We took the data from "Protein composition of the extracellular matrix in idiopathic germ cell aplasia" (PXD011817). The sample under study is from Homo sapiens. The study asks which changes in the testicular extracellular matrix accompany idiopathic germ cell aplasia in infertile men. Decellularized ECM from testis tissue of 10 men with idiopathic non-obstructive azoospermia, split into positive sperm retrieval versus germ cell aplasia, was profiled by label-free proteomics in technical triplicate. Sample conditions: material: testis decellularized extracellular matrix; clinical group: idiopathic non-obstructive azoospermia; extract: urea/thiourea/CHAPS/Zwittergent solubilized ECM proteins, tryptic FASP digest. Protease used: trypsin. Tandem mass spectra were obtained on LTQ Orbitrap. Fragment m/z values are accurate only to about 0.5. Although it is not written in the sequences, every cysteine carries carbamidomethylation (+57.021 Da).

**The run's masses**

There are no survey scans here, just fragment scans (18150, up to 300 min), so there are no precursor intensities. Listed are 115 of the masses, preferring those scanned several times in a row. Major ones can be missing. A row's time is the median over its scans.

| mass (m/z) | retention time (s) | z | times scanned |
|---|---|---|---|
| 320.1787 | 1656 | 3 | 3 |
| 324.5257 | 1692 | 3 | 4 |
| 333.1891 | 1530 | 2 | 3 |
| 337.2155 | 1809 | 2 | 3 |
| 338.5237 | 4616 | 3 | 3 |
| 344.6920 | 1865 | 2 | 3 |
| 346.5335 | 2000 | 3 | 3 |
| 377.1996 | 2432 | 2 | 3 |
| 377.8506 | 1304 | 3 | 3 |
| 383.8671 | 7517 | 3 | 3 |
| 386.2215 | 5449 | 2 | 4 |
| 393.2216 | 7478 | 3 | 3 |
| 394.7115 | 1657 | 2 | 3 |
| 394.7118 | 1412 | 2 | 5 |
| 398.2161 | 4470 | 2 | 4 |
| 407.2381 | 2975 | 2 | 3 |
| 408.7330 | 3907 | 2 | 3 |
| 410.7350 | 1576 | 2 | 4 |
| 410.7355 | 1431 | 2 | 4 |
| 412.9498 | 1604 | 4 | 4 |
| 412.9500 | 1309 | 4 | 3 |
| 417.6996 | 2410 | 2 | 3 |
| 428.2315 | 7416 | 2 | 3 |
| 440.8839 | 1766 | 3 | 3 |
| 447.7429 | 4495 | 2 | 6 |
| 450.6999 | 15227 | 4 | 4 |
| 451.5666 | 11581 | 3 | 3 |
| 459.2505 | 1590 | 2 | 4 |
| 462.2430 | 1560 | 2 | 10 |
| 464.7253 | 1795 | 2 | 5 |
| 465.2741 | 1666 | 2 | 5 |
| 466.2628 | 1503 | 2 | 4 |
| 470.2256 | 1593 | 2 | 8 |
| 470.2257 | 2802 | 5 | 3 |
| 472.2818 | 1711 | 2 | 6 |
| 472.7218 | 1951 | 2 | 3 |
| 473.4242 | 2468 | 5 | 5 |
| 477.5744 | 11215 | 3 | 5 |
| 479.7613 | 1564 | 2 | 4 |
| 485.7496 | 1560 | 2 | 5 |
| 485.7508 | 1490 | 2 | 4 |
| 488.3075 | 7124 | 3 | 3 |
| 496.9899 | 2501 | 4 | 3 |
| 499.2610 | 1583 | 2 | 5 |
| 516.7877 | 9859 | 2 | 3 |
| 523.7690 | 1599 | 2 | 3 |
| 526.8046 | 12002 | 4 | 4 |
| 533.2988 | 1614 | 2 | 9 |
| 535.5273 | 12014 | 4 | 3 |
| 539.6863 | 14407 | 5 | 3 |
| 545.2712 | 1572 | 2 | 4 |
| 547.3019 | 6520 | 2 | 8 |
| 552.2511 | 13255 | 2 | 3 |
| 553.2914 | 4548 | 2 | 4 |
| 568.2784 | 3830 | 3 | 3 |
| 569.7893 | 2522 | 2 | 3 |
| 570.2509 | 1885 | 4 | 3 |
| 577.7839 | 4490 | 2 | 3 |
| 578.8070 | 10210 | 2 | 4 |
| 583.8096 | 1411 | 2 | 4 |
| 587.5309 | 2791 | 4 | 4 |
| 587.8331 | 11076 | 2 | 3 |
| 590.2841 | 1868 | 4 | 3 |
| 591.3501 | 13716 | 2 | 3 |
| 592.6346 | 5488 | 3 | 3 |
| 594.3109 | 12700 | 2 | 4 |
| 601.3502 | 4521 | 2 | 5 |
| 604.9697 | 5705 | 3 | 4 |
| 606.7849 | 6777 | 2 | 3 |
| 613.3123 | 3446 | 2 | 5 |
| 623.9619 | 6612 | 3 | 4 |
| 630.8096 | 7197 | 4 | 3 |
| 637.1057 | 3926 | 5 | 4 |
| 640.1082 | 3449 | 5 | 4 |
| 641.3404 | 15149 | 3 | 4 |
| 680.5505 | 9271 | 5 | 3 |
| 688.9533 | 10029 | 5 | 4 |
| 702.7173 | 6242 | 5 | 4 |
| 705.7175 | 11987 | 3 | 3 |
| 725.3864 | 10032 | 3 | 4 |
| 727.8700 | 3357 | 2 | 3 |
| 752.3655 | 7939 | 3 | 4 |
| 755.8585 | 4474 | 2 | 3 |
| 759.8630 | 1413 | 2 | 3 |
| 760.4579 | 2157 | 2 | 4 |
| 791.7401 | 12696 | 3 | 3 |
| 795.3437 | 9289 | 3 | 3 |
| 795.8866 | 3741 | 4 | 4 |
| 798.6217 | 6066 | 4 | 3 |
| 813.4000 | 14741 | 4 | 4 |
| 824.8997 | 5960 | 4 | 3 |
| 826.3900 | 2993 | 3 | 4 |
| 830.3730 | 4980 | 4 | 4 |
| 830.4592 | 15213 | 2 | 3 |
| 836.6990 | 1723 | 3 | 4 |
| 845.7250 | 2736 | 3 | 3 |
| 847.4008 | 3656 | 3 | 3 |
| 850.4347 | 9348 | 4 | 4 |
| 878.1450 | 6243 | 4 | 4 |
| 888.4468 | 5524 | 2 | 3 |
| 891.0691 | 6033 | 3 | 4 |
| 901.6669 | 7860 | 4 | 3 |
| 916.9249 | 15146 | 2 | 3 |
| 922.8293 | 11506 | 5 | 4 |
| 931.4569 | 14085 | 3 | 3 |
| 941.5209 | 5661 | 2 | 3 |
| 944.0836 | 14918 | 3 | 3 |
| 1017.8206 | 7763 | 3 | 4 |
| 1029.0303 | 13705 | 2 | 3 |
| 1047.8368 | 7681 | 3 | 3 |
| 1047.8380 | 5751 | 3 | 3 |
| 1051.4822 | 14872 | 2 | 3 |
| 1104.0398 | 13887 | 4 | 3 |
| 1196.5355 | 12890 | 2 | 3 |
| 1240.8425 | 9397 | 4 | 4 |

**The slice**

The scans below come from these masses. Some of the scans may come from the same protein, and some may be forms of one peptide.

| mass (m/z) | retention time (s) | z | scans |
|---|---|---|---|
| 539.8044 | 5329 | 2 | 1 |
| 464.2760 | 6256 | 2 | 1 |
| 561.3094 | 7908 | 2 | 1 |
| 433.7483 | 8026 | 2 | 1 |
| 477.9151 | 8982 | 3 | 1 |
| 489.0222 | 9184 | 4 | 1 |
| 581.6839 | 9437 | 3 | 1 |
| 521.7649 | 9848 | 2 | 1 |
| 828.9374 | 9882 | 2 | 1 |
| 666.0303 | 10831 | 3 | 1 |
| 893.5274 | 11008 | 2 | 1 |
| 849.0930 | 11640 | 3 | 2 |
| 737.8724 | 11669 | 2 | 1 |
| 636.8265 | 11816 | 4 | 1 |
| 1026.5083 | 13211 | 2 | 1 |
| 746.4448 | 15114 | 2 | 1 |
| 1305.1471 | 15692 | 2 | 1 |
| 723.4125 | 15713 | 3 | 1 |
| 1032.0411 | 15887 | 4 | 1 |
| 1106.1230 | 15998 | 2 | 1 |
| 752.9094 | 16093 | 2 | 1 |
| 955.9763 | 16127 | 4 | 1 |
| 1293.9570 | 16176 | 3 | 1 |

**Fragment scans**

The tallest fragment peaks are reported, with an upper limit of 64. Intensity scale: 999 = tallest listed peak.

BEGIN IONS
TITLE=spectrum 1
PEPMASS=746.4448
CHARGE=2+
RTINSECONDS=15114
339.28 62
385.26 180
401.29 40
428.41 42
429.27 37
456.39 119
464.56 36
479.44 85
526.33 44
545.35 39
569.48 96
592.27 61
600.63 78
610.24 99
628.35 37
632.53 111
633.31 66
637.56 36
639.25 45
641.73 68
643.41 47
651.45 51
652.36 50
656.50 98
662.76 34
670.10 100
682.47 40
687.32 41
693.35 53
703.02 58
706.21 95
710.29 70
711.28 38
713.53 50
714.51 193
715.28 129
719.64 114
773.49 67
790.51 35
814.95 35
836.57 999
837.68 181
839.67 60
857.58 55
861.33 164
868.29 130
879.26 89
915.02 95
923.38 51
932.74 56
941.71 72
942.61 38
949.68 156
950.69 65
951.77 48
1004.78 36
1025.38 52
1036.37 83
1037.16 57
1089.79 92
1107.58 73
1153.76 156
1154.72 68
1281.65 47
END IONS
Proposed peptide: PLQGM(ox)LPGLLAPLR (confident)
Protein: Collagen alpha-3(VI) chain (COL6A3, P12111)
Fragment matches:
339.28	b3
385.26	y3
456.39	y4
526.33	b5-NH3
569.48	y5
628.35	a6
656.50	b6
682.47	y6
836.57	y8
837.68	y8 isotope
932.74	y9-NH3
949.68	y9
950.69	y9 isotope
1089.79	b11-H2O
1107.58	b11
1153.76	y11
1154.72	y11 isotope

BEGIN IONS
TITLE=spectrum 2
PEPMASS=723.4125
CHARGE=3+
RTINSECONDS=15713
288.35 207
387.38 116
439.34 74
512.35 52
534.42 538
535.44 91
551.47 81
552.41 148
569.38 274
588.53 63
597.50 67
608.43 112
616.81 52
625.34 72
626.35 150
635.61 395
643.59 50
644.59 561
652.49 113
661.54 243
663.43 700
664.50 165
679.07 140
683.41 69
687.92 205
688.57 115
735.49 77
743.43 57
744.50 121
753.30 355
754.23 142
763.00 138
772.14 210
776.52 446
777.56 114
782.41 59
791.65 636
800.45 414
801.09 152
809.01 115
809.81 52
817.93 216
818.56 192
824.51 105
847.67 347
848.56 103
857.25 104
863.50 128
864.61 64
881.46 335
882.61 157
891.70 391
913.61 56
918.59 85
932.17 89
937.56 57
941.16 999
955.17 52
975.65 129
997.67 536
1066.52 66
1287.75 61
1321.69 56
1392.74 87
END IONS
Proposed peptide: QLTLLGGPTPNTGAALEFVLR (confident)
Protein: Collagen alpha-3(VI) chain (COL6A3, P12111)
Fragment matches:
288.35	y2
387.38	y3
439.34	b4-NH3
534.42	y4
535.44	y4 isotope
551.47	b5-H2O
552.41	b5-NH3
569.38	b5
588.53	b12-H2O++
597.50	b12++
608.43	b6-H2O
616.81	b13-H2O++
626.35	b6
635.61	y12-H2O++
644.59	y12++
652.49	b14-H2O++
661.54	b14++
663.43	y5
664.50	y5 isotope
683.41	b7
687.92	b15-H2O++
743.43	y14++
744.50	b16-H2O++
753.30	b16++
763.00	y15-H2O++
772.14	y15++
776.52	y6
777.56	y6 isotope
791.65	y16-H2O++
800.45	y16++
809.01	b17-H2O++
817.93	b17++
847.67	y7
848.56	y7 isotope
857.25	y17++
863.50	b9-H2O
881.46	b9
882.61	b9 isotope
891.70	b18++
913.61	y18++
918.59	y8
932.17	b19-H2O++
941.16	b19++
955.17	y19-H2O++
975.65	y9
997.67	b20++
1287.75	y12
1321.69	b14
1392.74	b15

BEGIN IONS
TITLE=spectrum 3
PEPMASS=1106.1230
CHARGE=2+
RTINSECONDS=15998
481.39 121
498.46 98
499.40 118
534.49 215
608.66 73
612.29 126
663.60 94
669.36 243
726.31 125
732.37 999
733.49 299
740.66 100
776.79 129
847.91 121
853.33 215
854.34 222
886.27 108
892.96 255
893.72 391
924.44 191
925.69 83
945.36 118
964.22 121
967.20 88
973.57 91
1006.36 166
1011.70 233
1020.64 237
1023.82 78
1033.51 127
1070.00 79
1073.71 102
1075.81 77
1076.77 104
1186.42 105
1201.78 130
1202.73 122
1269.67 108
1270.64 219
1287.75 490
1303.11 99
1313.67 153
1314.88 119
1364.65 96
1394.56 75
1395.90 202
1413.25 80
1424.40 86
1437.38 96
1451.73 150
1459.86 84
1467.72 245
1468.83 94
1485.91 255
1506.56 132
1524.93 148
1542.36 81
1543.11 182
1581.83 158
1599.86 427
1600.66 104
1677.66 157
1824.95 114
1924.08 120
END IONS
Relative to scan 2, the neutral mass is about 43.02 Da heavier. Shared peaks include that scan's y4, y5 and y12. Moved by the same mass: that scan's b5 to 612.29, b6 to 669.36, b7 to 726.31, b9 to 924.44, b14 to 1364.65.
Proposed peptide: (carb)-QLTLLGGPTPNTGAALEFVLR (fairly confident)
Protein: Collagen alpha-3(VI) chain (COL6A3, P12111)
Fragment matches:
481.39	b4-H2O
499.40	b4
534.49	y4
612.29	b5
663.60	y5
669.36	b6
726.31	b7
924.44	b9
964.22	y19++
1020.64	y20++
1076.77	y10
1269.67	y12-H2O
1270.64	y12-NH3
1287.75	y12
1364.65	b14
1467.72	y14-H2O
1468.83	y14-H2O isotope
1485.91	y14
1524.93	y15-H2O
1581.83	y16-H2O
1599.86	y16
1824.95	b18
1924.08	b19

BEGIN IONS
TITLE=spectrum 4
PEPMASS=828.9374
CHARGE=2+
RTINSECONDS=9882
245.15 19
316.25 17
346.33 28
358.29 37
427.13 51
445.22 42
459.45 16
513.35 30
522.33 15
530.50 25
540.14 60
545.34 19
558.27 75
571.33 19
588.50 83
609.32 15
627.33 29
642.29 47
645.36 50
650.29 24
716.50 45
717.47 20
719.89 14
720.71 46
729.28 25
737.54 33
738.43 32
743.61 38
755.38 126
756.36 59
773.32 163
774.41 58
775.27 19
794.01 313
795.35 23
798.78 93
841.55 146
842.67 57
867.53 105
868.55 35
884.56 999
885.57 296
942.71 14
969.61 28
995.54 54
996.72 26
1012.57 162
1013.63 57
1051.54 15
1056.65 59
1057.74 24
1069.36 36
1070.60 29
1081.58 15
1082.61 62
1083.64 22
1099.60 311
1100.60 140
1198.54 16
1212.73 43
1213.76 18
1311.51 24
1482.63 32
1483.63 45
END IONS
Proposed peptide: SLDEISQPAQELK(carb)R (fairly confident)
Protein: Collagen alpha-3(VI) chain (COL6A3, P12111)
Fragment matches:
346.33	y2
427.13	b4-H2O
445.22	b4
540.14	b5-H2O
558.27	b5
571.33	y4-NH3
588.50	y4
627.33	b6-H2O
645.36	b6
716.50	y5
717.47	y5 isotope
755.38	b7-H2O
773.32	b7
774.41	b7 isotope
867.53	y7-NH3
868.55	y7-NH3 isotope
884.56	y7
885.57	y7 isotope
995.54	y8-NH3
996.72	y8-NH3 isotope
1012.57	y8
1013.63	y8 isotope
1051.54	b10-H2O
1081.58	y9-H2O
1082.61	y9-NH3
1083.64	y9-NH3 isotope
1099.60	y9
1100.60	y9 isotope
1198.54	b11
1212.73	y10
1213.76	y10 isotope
1482.63	b13

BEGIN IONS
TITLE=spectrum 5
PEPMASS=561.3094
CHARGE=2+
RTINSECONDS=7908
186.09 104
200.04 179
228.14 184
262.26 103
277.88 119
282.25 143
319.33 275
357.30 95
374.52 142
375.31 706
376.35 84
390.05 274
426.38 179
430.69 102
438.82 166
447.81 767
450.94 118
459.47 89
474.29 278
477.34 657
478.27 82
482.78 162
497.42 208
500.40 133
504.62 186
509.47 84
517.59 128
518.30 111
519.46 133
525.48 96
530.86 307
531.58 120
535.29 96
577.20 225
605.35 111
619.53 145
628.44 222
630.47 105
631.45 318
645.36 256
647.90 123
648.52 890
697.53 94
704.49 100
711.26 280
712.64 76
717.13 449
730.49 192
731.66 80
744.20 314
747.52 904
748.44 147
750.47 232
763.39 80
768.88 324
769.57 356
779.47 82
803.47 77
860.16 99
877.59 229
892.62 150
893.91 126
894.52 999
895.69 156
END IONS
Proposed peptide: NLFVK(carb)SAGSR (fairly confident)
Protein: Collagen alpha-3(VI) chain (COL6A3, P12111)
Fragment matches:
228.14	b2
262.26	y2
319.33	y3
357.30	b3-H2O
375.31	b3
376.35	b3 isotope
447.81	y8++
474.29	b4
477.34	y5
478.27	y5 isotope
628.44	b5-NH3
645.36	b5
648.52	y6
730.49	y7-NH3
731.66	y7-NH3 isotope
747.52	y7
748.44	y7 isotope
803.47	b7
894.52	y8
895.69	y8 isotope

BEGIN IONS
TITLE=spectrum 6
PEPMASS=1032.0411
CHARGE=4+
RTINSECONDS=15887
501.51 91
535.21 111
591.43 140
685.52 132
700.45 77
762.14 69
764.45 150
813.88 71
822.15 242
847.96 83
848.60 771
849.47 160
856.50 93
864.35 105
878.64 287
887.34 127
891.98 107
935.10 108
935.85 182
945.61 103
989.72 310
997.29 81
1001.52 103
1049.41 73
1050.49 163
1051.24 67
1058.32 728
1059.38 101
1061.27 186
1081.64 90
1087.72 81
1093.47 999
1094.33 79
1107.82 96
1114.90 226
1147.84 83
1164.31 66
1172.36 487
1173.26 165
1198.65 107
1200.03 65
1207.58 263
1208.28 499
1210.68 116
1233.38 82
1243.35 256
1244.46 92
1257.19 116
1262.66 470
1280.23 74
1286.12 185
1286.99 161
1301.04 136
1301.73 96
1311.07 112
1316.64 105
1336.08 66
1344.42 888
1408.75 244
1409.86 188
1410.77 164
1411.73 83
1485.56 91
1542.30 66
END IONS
Proposed peptide: (carb)-LLASTRYPPPAVESDAADIVFLIDSSEGVRPDGFAHIR (leaning)
Protein: Collagen alpha-3(VI) chain (COL6A3, P12111), if the peptide is right
Fragment matches:
685.52	b6
700.45	y6
764.45	y14++
822.15	y15++
848.60	b7
849.47	b7 isotope
856.50	b16++
878.64	y16++
891.98	b17++
935.10	y17++
945.61	b8
1050.49	y9-H2O
1058.32	y19++
1093.47	y31+++
1114.90	y20++
1147.84	y32+++
1172.36	y21++
1200.03	y33+++
1207.58	y22++ or y11-NH3
1210.68	b11
1233.38	b23-H2O++ or y34+++
1243.35	y23++
1262.66	y35+++
1286.12	y36+++
1301.04	y24++
1344.42	y25++
1408.75	y26++
1542.30	y29++

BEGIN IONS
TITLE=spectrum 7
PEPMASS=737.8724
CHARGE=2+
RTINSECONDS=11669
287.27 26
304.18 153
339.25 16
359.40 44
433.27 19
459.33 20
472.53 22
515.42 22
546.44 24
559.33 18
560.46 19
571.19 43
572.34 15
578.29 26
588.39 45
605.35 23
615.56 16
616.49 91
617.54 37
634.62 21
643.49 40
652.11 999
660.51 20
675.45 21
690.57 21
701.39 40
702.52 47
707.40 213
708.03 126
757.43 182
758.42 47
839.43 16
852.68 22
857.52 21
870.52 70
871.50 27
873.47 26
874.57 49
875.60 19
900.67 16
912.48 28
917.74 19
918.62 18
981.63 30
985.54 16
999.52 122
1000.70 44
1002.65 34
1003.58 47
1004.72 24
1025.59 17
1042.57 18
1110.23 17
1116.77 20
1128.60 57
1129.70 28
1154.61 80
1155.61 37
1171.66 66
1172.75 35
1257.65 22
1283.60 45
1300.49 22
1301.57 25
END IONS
Proposed peptide: (carb)-EFRELPNIEER (fairly confident)
Protein: Collagen alpha-3(VI) chain (COL6A3, P12111)
Fragment matches:
304.18	y2
433.27	y3
459.33	b3-NH3
546.44	y4
578.29	y9++
588.39	b4-NH3
605.35	b4
652.11	y10++
701.39	b5-NH3
757.43	y6
758.42	y6 isotope
870.52	y7
871.50	y7 isotope
912.48	b7-NH3
981.63	y8-H2O
999.52	y8
1000.70	y8 isotope
1042.57	b8
1154.61	b9-NH3
1171.66	b9
1172.75	b9 isotope
1283.60	b10-NH3

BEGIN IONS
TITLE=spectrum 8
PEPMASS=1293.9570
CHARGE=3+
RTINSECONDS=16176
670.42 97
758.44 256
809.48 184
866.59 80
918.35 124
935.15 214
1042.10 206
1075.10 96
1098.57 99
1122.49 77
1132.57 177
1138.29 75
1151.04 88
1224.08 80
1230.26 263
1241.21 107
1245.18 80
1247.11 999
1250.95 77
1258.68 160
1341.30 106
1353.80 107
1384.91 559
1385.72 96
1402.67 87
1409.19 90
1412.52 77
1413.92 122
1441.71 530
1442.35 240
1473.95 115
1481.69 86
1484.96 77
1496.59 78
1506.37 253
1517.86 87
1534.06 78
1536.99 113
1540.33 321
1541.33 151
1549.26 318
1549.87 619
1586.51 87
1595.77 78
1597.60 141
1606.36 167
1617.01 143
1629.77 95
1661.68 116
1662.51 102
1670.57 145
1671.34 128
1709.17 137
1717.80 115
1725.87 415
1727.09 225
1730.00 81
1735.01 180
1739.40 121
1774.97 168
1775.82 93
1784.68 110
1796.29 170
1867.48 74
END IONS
Proposed peptide: no confident match

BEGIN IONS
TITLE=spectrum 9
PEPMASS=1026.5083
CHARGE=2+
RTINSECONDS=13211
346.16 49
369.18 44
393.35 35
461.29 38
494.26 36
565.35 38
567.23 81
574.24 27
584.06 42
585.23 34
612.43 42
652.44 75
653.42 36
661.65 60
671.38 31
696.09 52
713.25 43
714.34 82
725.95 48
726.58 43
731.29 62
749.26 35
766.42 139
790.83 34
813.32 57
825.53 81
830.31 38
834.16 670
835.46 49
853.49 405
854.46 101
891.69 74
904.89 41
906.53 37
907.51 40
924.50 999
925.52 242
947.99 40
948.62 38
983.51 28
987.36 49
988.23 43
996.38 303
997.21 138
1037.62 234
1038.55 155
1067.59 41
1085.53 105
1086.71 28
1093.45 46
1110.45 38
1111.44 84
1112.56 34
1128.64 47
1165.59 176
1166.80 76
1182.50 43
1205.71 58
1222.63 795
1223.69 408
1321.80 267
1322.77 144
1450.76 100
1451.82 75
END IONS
Proposed peptide: (carb)-NIDSEEVGKIASNSATAFR (leaning)
Protein: Collagen alpha-3(VI) chain (COL6A3, P12111), if the peptide is right
Fragment matches:
369.18	b3-NH3
393.35	y3
494.26	y4
565.35	y5
574.24	a5
652.44	y6
653.42	y6 isotope
713.25	b6-H2O
714.34	b6-NH3
725.95	y14++
731.29	b6
766.42	y7
813.32	b7-NH3
830.31	b7
834.16	y16++
835.46	y8-H2O
853.49	y8
854.46	y8 isotope
906.53	y9-H2O
907.51	y9-NH3
924.50	y9
925.52	y9 isotope
947.99	y18++
1037.62	y10
1038.55	y10 isotope
1111.44	b10-NH3
1112.56	b10-NH3 isotope
1128.64	b10
1165.59	y11
1205.71	y12-NH3
1222.63	y12
1223.69	y12 isotope
1321.80	y13
1322.77	y13 isotope
1450.76	y14
1451.82	y14 isotope

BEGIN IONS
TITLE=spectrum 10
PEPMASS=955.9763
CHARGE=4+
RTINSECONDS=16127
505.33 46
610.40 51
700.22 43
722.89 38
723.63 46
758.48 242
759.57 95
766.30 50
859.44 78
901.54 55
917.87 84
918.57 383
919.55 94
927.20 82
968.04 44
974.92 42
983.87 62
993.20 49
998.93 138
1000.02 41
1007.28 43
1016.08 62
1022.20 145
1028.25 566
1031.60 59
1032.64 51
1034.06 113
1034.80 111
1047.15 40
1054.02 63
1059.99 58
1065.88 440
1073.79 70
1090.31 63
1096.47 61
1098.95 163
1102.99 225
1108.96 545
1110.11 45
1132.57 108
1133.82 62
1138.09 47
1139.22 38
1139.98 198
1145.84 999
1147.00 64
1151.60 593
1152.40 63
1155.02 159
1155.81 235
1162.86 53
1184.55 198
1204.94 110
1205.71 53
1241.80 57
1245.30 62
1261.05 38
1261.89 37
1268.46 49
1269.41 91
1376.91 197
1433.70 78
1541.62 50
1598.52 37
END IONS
Proposed peptide: VGNVQELSELSEQVLETLHDAMHETLCPGVTDAAK (confident)
Protein: Collagen alpha-3(VI) chain (COL6A3, P12111)
Fragment matches:
505.33	y5
610.40	b6-NH3
758.48	y8
759.57	y8 isotope
901.54	y9-NH3
918.57	y9
919.55	y9 isotope
927.20	y17++
998.93	y27+++
1022.20	b27+++ or y28-H2O+++
1028.25	y28+++
1031.60	y10
1034.06	y19++
1065.88	y29+++
1098.95	y20++
1108.96	y30+++
1132.57	y11
1139.98	b31+++
1151.60	y31+++
1155.02	y21++
1184.55	y32+++
1204.94	y22++
1376.91	y25++
1541.62	y28++

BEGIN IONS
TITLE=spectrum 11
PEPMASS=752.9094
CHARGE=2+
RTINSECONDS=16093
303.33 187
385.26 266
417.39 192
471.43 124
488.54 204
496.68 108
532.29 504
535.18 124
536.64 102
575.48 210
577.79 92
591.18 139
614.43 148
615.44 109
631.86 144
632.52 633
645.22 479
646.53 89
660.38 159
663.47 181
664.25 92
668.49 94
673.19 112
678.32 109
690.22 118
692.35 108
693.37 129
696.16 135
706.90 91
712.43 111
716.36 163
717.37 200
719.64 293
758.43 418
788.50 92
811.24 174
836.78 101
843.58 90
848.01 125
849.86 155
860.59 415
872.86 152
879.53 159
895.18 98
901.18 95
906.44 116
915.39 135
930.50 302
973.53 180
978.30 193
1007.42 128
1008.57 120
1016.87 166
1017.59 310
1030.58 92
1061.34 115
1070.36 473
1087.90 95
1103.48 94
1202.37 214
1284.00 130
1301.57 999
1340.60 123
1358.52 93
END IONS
Proposed peptide: (carb)-DIIFLLDGSANVGK (fairly confident)
Protein: Collagen alpha-3(VI) chain (COL6A3, P12111)
Fragment matches:
303.33	y3
385.26	b3
417.39	y4
488.54	y5
532.29	b4
575.48	y6
632.52	y7
645.22	b5
758.43	b6
860.59	y9
930.50	b8
973.53	y10
1017.59	b9
1301.57	b12

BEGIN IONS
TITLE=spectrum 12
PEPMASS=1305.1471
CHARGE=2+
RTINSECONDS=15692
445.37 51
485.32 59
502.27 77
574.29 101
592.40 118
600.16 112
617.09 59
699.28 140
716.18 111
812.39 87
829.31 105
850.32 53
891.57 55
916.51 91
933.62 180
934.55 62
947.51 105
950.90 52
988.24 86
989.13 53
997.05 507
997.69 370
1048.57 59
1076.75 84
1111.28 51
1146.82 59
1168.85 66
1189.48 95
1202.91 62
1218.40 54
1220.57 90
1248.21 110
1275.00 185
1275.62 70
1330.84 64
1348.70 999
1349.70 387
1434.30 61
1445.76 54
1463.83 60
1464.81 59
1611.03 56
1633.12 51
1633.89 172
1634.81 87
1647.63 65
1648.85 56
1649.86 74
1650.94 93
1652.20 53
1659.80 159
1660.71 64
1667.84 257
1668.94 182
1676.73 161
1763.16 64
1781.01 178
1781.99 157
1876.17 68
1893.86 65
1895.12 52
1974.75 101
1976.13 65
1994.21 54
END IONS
Proposed peptide: (carb)-ACNLDVILGFDGSRDQNVFVAQK (leaning)
Protein: Collagen alpha-3(VI) chain (COL6A3, P12111), if the peptide is right
Fragment matches:
445.37	y4
485.32	b4-NH3
502.27	b4
574.29	y5-H2O
592.40	y5
600.16	b5-NH3
617.09	b5
699.28	b6-NH3
716.18	b6
812.39	b7-NH3
829.31	b7
916.51	y8-NH3
933.62	y8
934.55	y8 isotope
947.51	y17++
988.24	y18-H2O++
997.05	y18++
1048.57	y9
1111.28	y20++
1146.82	b10
1248.21	y22++
1330.84	y12-H2O
1348.70	y12
1349.70	y12 isotope
1445.76	y13-H2O
1463.83	y13
1464.81	y13 isotope
1649.86	y15-H2O
1650.94	y15-NH3
1659.80	b15-NH3
1660.71	b15-NH3 isotope
1667.84	y15
1668.94	y15 isotope
1676.73	b15
1781.01	y16
1781.99	y16 isotope
1876.17	y17-H2O
1893.86	y17
1976.13	y18-NH3

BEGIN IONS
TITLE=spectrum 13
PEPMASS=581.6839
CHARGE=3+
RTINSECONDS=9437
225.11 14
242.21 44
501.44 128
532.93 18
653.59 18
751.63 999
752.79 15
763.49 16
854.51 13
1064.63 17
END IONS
Proposed peptide: LQPVLQPLPSPGVGGKR (fairly confident)
Protein: Collagen alpha-3(VI) chain (COL6A3, P12111)
Fragment matches:
242.21	b2
501.44	y15+++
751.63	y15++
854.51	y9
1064.63	y11

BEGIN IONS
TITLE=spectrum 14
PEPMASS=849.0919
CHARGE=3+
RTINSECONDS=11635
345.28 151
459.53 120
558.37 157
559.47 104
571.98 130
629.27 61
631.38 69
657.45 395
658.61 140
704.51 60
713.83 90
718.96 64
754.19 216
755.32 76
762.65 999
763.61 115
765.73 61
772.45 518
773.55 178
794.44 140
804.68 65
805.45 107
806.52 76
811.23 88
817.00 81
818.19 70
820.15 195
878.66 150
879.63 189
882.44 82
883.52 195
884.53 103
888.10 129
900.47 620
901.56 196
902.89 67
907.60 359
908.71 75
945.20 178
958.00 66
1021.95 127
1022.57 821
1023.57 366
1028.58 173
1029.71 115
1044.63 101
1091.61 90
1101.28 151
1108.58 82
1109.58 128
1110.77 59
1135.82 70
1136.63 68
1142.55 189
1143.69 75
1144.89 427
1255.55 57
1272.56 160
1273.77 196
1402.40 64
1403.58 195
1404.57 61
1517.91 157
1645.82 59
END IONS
Proposed peptide: TRPEFYLN(deam)SYMNKQDVVNAVR (confident)
Protein: Collagen alpha-3(VI) chain (COL6A3, P12111)
Fragment matches:
345.28	y3
459.53	y4
558.37	y5
571.98	y10++
631.38	b5
657.45	y6
658.61	y6 isotope
718.96	y12++
762.65	y13++
772.45	y7
773.55	y7 isotope
794.44	b6
820.15	y14++
878.66	b14-H2O++
882.44	y8-H2O
883.52	y8-NH3
884.53	y8-NH3 isotope
900.47	y8
901.56	y8 isotope
907.60	b7
908.71	b7 isotope
945.20	b15++
958.00	y16++
1022.57	b8
1023.57	b8 isotope
1028.58	y9
1029.71	y9 isotope
1091.61	b9-H2O
1101.28	b18++
1109.58	b9
1110.77	b9 isotope
1135.82	y19-H2O++
1142.55	y10
1143.69	y10 isotope
1144.89	y19++
1272.56	b10
1273.77	y11
1403.58	b11
1404.57	b11 isotope
1517.91	b12
1645.82	b13

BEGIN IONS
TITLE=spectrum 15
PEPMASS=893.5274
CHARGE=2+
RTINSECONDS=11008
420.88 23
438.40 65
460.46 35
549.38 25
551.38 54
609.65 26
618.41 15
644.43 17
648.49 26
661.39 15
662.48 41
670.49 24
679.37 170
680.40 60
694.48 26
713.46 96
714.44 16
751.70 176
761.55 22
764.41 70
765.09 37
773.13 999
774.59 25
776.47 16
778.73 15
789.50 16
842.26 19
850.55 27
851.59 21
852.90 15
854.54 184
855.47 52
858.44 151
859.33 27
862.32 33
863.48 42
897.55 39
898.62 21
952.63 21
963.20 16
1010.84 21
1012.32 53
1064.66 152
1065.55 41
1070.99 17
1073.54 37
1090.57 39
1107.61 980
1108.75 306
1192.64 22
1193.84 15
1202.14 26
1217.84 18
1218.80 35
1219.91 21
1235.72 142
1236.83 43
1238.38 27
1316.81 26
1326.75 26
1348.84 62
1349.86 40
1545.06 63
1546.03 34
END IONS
Compared with scan 13, the neutral mass is about 43.01 Da heavier. Shifted by that mass, divided by the ion's charge: scan 13's y9 to 897.55, y11 to 1107.61, y15++ to 773.13.
Proposed peptide: LQPVLQPLPSPGVGGK(carb)R (leaning)
Protein: Collagen alpha-3(VI) chain (COL6A3, P12111), if the peptide is right
Fragment matches:
438.40	b4
460.46	y4
551.38	b5
662.48	b6-NH3
679.37	b6
680.40	b6 isotope
713.46	y7
714.44	y7 isotope
773.13	y15++
776.47	b7
897.55	y9
898.62	y9 isotope
1073.54	b10
1090.57	y11-NH3
1107.61	y11
1108.75	y11 isotope
1218.80	y12-NH3
1219.91	y12-NH3 isotope
1235.72	y12
1236.83	y12 isotope
1326.75	b13
1348.84	y13
1349.86	y13 isotope
1545.06	y15
1546.03	y15 isotope

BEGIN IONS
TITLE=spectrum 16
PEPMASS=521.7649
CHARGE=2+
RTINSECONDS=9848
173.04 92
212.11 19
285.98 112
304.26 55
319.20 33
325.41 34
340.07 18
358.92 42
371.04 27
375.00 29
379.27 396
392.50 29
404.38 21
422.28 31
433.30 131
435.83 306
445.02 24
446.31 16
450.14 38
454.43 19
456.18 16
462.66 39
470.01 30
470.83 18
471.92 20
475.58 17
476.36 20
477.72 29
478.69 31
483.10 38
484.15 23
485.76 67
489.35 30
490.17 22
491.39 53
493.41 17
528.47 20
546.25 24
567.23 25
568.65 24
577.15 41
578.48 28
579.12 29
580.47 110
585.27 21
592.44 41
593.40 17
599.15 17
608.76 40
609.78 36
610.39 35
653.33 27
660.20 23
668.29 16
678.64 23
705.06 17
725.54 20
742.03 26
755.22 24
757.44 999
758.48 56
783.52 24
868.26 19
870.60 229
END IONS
Compared with scan 7, the neutral mass is about 432.21 Da lighter. Recurring here: that scan's y2, y3, y6 and y7. Moved by the same mass, divided by the ion's charge: that scan's b4 to 173.04 (b1 here), b8 to 610.39 (b5 here), y10++ to 435.83 (y7++ here).
Proposed peptide: (carb)-ELPNIEER (fairly confident)
Protein: Collagen alpha-3(VI) chain (COL6A3, P12111)
Fragment matches:
173.04	b1
304.26	y2
379.27	y6++
433.30	y3
435.83	y7++
592.44	b5-H2O
610.39	b5
757.44	y6
758.48	y6 isotope
870.60	y7

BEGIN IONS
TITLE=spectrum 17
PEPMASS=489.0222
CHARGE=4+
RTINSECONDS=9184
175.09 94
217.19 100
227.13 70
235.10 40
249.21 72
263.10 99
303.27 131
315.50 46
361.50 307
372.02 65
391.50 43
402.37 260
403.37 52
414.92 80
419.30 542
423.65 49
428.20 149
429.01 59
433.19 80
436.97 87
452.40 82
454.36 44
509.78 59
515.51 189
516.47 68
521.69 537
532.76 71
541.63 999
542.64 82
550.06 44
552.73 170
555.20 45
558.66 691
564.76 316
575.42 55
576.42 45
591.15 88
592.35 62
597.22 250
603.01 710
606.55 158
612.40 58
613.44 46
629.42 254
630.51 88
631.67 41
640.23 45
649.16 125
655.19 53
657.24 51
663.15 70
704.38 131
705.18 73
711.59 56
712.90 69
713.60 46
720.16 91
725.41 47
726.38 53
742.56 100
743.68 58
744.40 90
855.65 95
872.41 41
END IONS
Proposed peptide: FDEHQSKPEILNLVKR (confident)
Protein: Collagen alpha-3(VI) chain (COL6A3, P12111)
Fragment matches:
175.09	y1
235.10	a2
263.10	b2
303.27	y2
361.50	y9+++
402.37	y3
403.37	y3 isotope
433.19	y11+++
436.97	b7++
515.51	y4
516.47	y4 isotope
521.69	y13+++
541.63	y9++
564.76	y14+++
603.01	y15+++
606.55	b10++
612.40	y5-NH3
629.42	y5
630.51	y5 isotope
649.16	y11++
657.24	b5
712.90	y12++
720.16	b12++
726.38	b6-H2O
742.56	y6
743.68	y6 isotope
744.40	b6
855.65	y7
872.41	b7

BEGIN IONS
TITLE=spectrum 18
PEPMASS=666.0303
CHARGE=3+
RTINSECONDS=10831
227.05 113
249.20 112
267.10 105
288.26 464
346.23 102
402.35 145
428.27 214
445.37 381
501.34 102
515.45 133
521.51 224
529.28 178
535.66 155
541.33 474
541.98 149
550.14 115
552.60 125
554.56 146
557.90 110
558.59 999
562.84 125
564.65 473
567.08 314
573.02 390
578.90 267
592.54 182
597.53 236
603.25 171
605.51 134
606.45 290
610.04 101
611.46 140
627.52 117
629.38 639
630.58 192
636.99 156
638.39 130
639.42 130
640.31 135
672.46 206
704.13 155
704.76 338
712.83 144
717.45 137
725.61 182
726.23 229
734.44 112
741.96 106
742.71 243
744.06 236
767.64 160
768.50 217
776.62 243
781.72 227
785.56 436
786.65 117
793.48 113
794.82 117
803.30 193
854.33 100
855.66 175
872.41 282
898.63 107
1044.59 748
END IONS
Compared with scan 17, the neutral mass is about 43.01 Da heavier. Shared peaks include scan 17's b7 and b10++. Moved by the same mass: scan 17's y2 to 346.23, y3 to 445.37, y4 to 558.59, y5 to 672.46, y6 to 785.56.
Proposed peptide: FDEHQSKPEILNLVK(carb)R (fairly confident)
Protein: Collagen alpha-3(VI) chain (COL6A3, P12111)
Fragment matches:
346.23	y2
428.27	y3-NH3
445.37	y3
529.28	b4
558.59	y4
562.84	y9++
606.45	b10++
640.31	b5-NH3
672.46	y5
734.44	y12++
768.50	y6-NH3
776.62	b13++
785.56	y6
786.65	y6 isotope
803.30	y13++
872.41	b7
898.63	y7

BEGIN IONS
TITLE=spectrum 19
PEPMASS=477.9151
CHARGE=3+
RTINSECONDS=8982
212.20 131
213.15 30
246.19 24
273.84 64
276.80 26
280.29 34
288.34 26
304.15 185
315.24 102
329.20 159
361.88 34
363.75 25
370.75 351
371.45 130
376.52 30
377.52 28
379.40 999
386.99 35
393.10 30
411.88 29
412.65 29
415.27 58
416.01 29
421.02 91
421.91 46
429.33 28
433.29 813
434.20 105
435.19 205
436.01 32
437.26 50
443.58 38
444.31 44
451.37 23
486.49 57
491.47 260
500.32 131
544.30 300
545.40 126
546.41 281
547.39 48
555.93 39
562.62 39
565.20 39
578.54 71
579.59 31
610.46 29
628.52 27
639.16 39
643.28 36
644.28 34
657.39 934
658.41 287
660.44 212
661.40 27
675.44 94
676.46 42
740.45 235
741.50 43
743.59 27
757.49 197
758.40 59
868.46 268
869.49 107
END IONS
Compared with scan 7, this peptide measures about 43.01 Da lighter. Recurring here: scan 7's y2, y4, y6 and y9++.
Proposed peptide: EFRELPNIEER (confident)
Protein: Collagen alpha-3(VI) chain (COL6A3, P12111)
Fragment matches:
304.15	y2
329.20	b5-H2O++
379.40	y6++
386.99	b6++
433.29	y3 or b3
491.47	b8-H2O++ or y8-H2O++
500.32	y8++ or b8++
544.30	b4-H2O
545.40	b4-H2O isotope
546.41	y4
547.39	y4 isotope
578.54	y9++
657.39	b5-H2O
658.41	b5-H2O isotope
660.44	y5
661.40	y5 isotope
675.44	b5
676.46	b5 isotope
740.45	y6-NH3
741.50	y6-NH3 isotope
757.49	y6
758.40	y6 isotope

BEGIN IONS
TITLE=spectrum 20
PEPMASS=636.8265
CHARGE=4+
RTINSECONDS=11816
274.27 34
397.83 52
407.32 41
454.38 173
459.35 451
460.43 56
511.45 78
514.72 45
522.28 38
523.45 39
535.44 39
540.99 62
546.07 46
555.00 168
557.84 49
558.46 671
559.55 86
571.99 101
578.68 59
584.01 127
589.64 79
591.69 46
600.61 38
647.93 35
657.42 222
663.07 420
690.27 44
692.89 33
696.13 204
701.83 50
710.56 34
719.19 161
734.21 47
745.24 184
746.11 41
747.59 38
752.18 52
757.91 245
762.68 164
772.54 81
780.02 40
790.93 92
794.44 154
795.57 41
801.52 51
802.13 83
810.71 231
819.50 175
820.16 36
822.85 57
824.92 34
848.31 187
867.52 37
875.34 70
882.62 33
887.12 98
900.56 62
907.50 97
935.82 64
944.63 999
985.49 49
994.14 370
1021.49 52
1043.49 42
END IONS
Relative to scan 14, this peptide measures about 0.98 Da lighter. Shared peaks include that scan's y4, y5, y6, y7, y8, y10++, y12++ and y13++.
Proposed peptide: TRPEFYLNSYMNKQDVVNAVR (confident)
Protein: Collagen alpha-3(VI) chain (COL6A3, P12111)
Fragment matches:
274.27	y2
454.38	b7++
459.35	y4
460.43	y4 isotope
555.00	b9++
558.46	y5
559.55	y5 isotope
571.99	y10++
657.42	y6
663.07	b16+++
696.13	b17+++
719.19	y12++
757.91	b19+++
762.68	y13++
772.54	y7
790.93	b20+++
794.44	b6
795.57	b6 isotope
810.71	y14-H2O++
819.50	y14++
882.62	y8-H2O
887.12	b14++
900.56	y8
907.50	b7
944.63	b15++
994.14	b16++
1021.49	b8

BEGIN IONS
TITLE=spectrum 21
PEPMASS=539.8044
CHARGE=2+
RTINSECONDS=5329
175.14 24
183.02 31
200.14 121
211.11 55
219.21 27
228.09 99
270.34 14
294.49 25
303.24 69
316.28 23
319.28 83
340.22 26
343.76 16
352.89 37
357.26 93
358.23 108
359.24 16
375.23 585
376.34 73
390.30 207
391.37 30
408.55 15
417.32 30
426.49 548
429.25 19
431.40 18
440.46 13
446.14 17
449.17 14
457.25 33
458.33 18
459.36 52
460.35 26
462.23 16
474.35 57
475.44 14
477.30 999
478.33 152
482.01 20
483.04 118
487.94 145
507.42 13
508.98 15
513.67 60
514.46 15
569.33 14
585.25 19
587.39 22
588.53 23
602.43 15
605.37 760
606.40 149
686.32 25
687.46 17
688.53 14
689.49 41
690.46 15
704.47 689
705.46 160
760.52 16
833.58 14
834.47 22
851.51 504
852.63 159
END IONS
Relative to scan 5, the neutral mass is about 43.01 Da lighter. Recurring here: that scan's b2, b3, b4, y3 and y5. Moved by the same mass, divided by the ion's charge: scan 5's y6 to 605.37, y7 to 704.47, y8 to 851.51, y8++ to 426.49.
Proposed peptide: NLFVKSAGSR (confident)
Protein: Collagen alpha-3(VI) chain (COL6A3, P12111)
Fragment matches:
175.14	y1
200.14	a2
211.11	b2-NH3
228.09	b2
303.24	y6++
319.28	y3
352.89	y7++
357.26	b3-H2O
358.23	b3-NH3
359.24	b3-NH3 isotope
375.23	b3
376.34	b3 isotope
390.30	y4
391.37	y4 isotope
417.32	y8-H2O++
426.49	y8++
457.25	b4-NH3
459.36	y5-H2O
474.35	b4
475.44	b4 isotope
477.30	y5
478.33	y5 isotope
483.04	y9++
587.39	y6-H2O
605.37	y6
606.40	y6 isotope
689.49	b6
690.46	b6 isotope
704.47	y7
705.46	y7 isotope
834.47	y8-NH3
851.51	y8
852.63	y8 isotope

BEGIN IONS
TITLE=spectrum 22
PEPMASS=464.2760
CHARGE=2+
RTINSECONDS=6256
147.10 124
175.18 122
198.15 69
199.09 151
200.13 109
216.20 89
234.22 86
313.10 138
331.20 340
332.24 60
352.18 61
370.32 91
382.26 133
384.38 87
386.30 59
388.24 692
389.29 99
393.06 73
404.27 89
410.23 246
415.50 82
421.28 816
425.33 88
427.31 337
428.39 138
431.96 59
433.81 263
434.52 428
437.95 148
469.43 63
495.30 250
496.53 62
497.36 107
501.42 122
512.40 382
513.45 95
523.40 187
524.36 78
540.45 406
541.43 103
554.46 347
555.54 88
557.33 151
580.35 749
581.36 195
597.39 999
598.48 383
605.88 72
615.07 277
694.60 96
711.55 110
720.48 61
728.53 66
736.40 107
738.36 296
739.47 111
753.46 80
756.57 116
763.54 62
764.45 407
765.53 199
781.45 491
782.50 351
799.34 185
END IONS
Proposed peptide: (carb)-RLNIGPSK (fairly confident)
Protein: Collagen alpha-3(VI) chain (COL6A3, P12111)
Fragment matches:
147.10	y1
200.13	b1
216.20	y2-H2O
234.22	y2
331.20	y3
388.24	y4
389.29	y4 isotope
410.23	b3-NH3
427.31	b3
501.42	y5
523.40	b4-NH3
524.36	b4-NH3 isotope
540.45	b4
541.43	b4 isotope
580.35	b5-NH3
581.36	b5-NH3 isotope
597.39	b5
598.48	b5 isotope
728.53	y7
753.46	a7
763.54	b7-H2O
764.45	b7-NH3
765.53	b7-NH3 isotope
781.45	b7

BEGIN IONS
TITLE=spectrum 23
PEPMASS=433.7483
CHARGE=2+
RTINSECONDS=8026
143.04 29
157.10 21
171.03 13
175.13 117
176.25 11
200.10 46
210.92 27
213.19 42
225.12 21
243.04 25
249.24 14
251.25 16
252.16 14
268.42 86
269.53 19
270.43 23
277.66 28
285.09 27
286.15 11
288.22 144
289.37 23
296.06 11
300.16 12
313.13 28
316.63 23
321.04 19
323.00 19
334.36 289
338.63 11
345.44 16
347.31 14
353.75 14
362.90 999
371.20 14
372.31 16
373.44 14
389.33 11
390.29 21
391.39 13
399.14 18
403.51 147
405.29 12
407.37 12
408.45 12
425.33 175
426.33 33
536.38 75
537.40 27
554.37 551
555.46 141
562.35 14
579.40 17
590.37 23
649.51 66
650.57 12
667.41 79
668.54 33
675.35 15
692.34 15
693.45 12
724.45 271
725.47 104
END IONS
Proposed peptide: (carb)-VGLEHLR (fairly confident)
Protein: Collagen alpha-3(VI) chain (COL6A3, P12111)
Fragment matches:
143.04	b1
157.10	y1-H2O
175.13	y1
200.10	b2
277.66	y4++
288.22	y2
313.13	b3
334.36	y5++
362.90	y6++
536.38	y4-H2O
537.40	y4-H2O isotope
554.37	y4
555.46	y4 isotope
649.51	y5-H2O
650.57	y5-H2O isotope
667.41	y5
668.54	y5 isotope
724.45	y6
725.47	y6 isotope

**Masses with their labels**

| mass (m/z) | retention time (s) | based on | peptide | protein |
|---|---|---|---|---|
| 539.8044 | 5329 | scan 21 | NLFVKSAGSR | COL6A3 |
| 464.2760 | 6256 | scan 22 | (carb)-RLNIGPSK | COL6A3 |
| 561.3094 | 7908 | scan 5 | NLFVK(carb)SAGSR | COL6A3 |
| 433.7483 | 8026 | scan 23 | (carb)-VGLEHLR | COL6A3 |
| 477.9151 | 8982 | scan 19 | EFRELPNIEER | COL6A3 |
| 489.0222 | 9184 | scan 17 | FDEHQSKPEILNLVKR | COL6A3 |
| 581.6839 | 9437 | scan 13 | LQPVLQPLPSPGVGGKR | COL6A3 |
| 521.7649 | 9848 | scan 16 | (carb)-ELPNIEER | COL6A3 |
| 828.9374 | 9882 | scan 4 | SLDEISQPAQELK(carb)R | COL6A3 |
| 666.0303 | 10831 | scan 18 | FDEHQSKPEILNLVK(carb)R | COL6A3 |
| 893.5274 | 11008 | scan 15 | LQPVLQPLPSPGVGGK(carb)R (uncertain) | COL6A3, if the peptide is right |
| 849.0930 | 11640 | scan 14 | TRPEFYLN(deam)SYMNKQDVVNAVR | COL6A3 |
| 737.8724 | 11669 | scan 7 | (carb)-EFRELPNIEER | COL6A3 |
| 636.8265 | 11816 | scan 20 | TRPEFYLNSYMNKQDVVNAVR | COL6A3 |
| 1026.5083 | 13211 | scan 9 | (carb)-NIDSEEVGKIASNSATAFR (uncertain) | COL6A3, if the peptide is right |
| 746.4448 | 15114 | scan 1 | PLQGM(ox)LPGLLAPLR | COL6A3 |
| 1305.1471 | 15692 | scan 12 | (carb)-ACNLDVILGFDGSRDQNVFVAQK (uncertain) | COL6A3, if the peptide is right |
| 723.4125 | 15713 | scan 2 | QLTLLGGPTPNTGAALEFVLR | COL6A3 |
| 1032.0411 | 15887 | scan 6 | (carb)-LLASTRYPPPAVESDAADIVFLIDSSEGVRPDGFAHIR (uncertain) | COL6A3, if the peptide is right |
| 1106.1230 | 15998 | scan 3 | (carb)-QLTLLGGPTPNTGAALEFVLR | COL6A3 |
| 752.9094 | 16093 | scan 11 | (carb)-DIIFLLDGSANVGK | COL6A3 |
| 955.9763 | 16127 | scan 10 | VGNVQELSELSEQVLETLHDAMHETLCPGVTDAAK | COL6A3 |
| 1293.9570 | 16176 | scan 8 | unknown | - |

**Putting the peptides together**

- Scans 1, 2, 3, 4, 5, 7, 10, 11, 13, 14, 16, 17, 18, 19, 20, 21, 22 and 23: 13 peptides of Collagen alpha-3(VI) chain (COL6A3, P12111). These scans cover residues 561-574, 612-625, 639-652, 890-905, 1076-1117, 1216-1232, 1465-1472, 1526-1535, 1598-1608, 1721-1727 and 1799-1833 of its 3177 residues. Scans 6, 9, 12 and 15 may belong here too.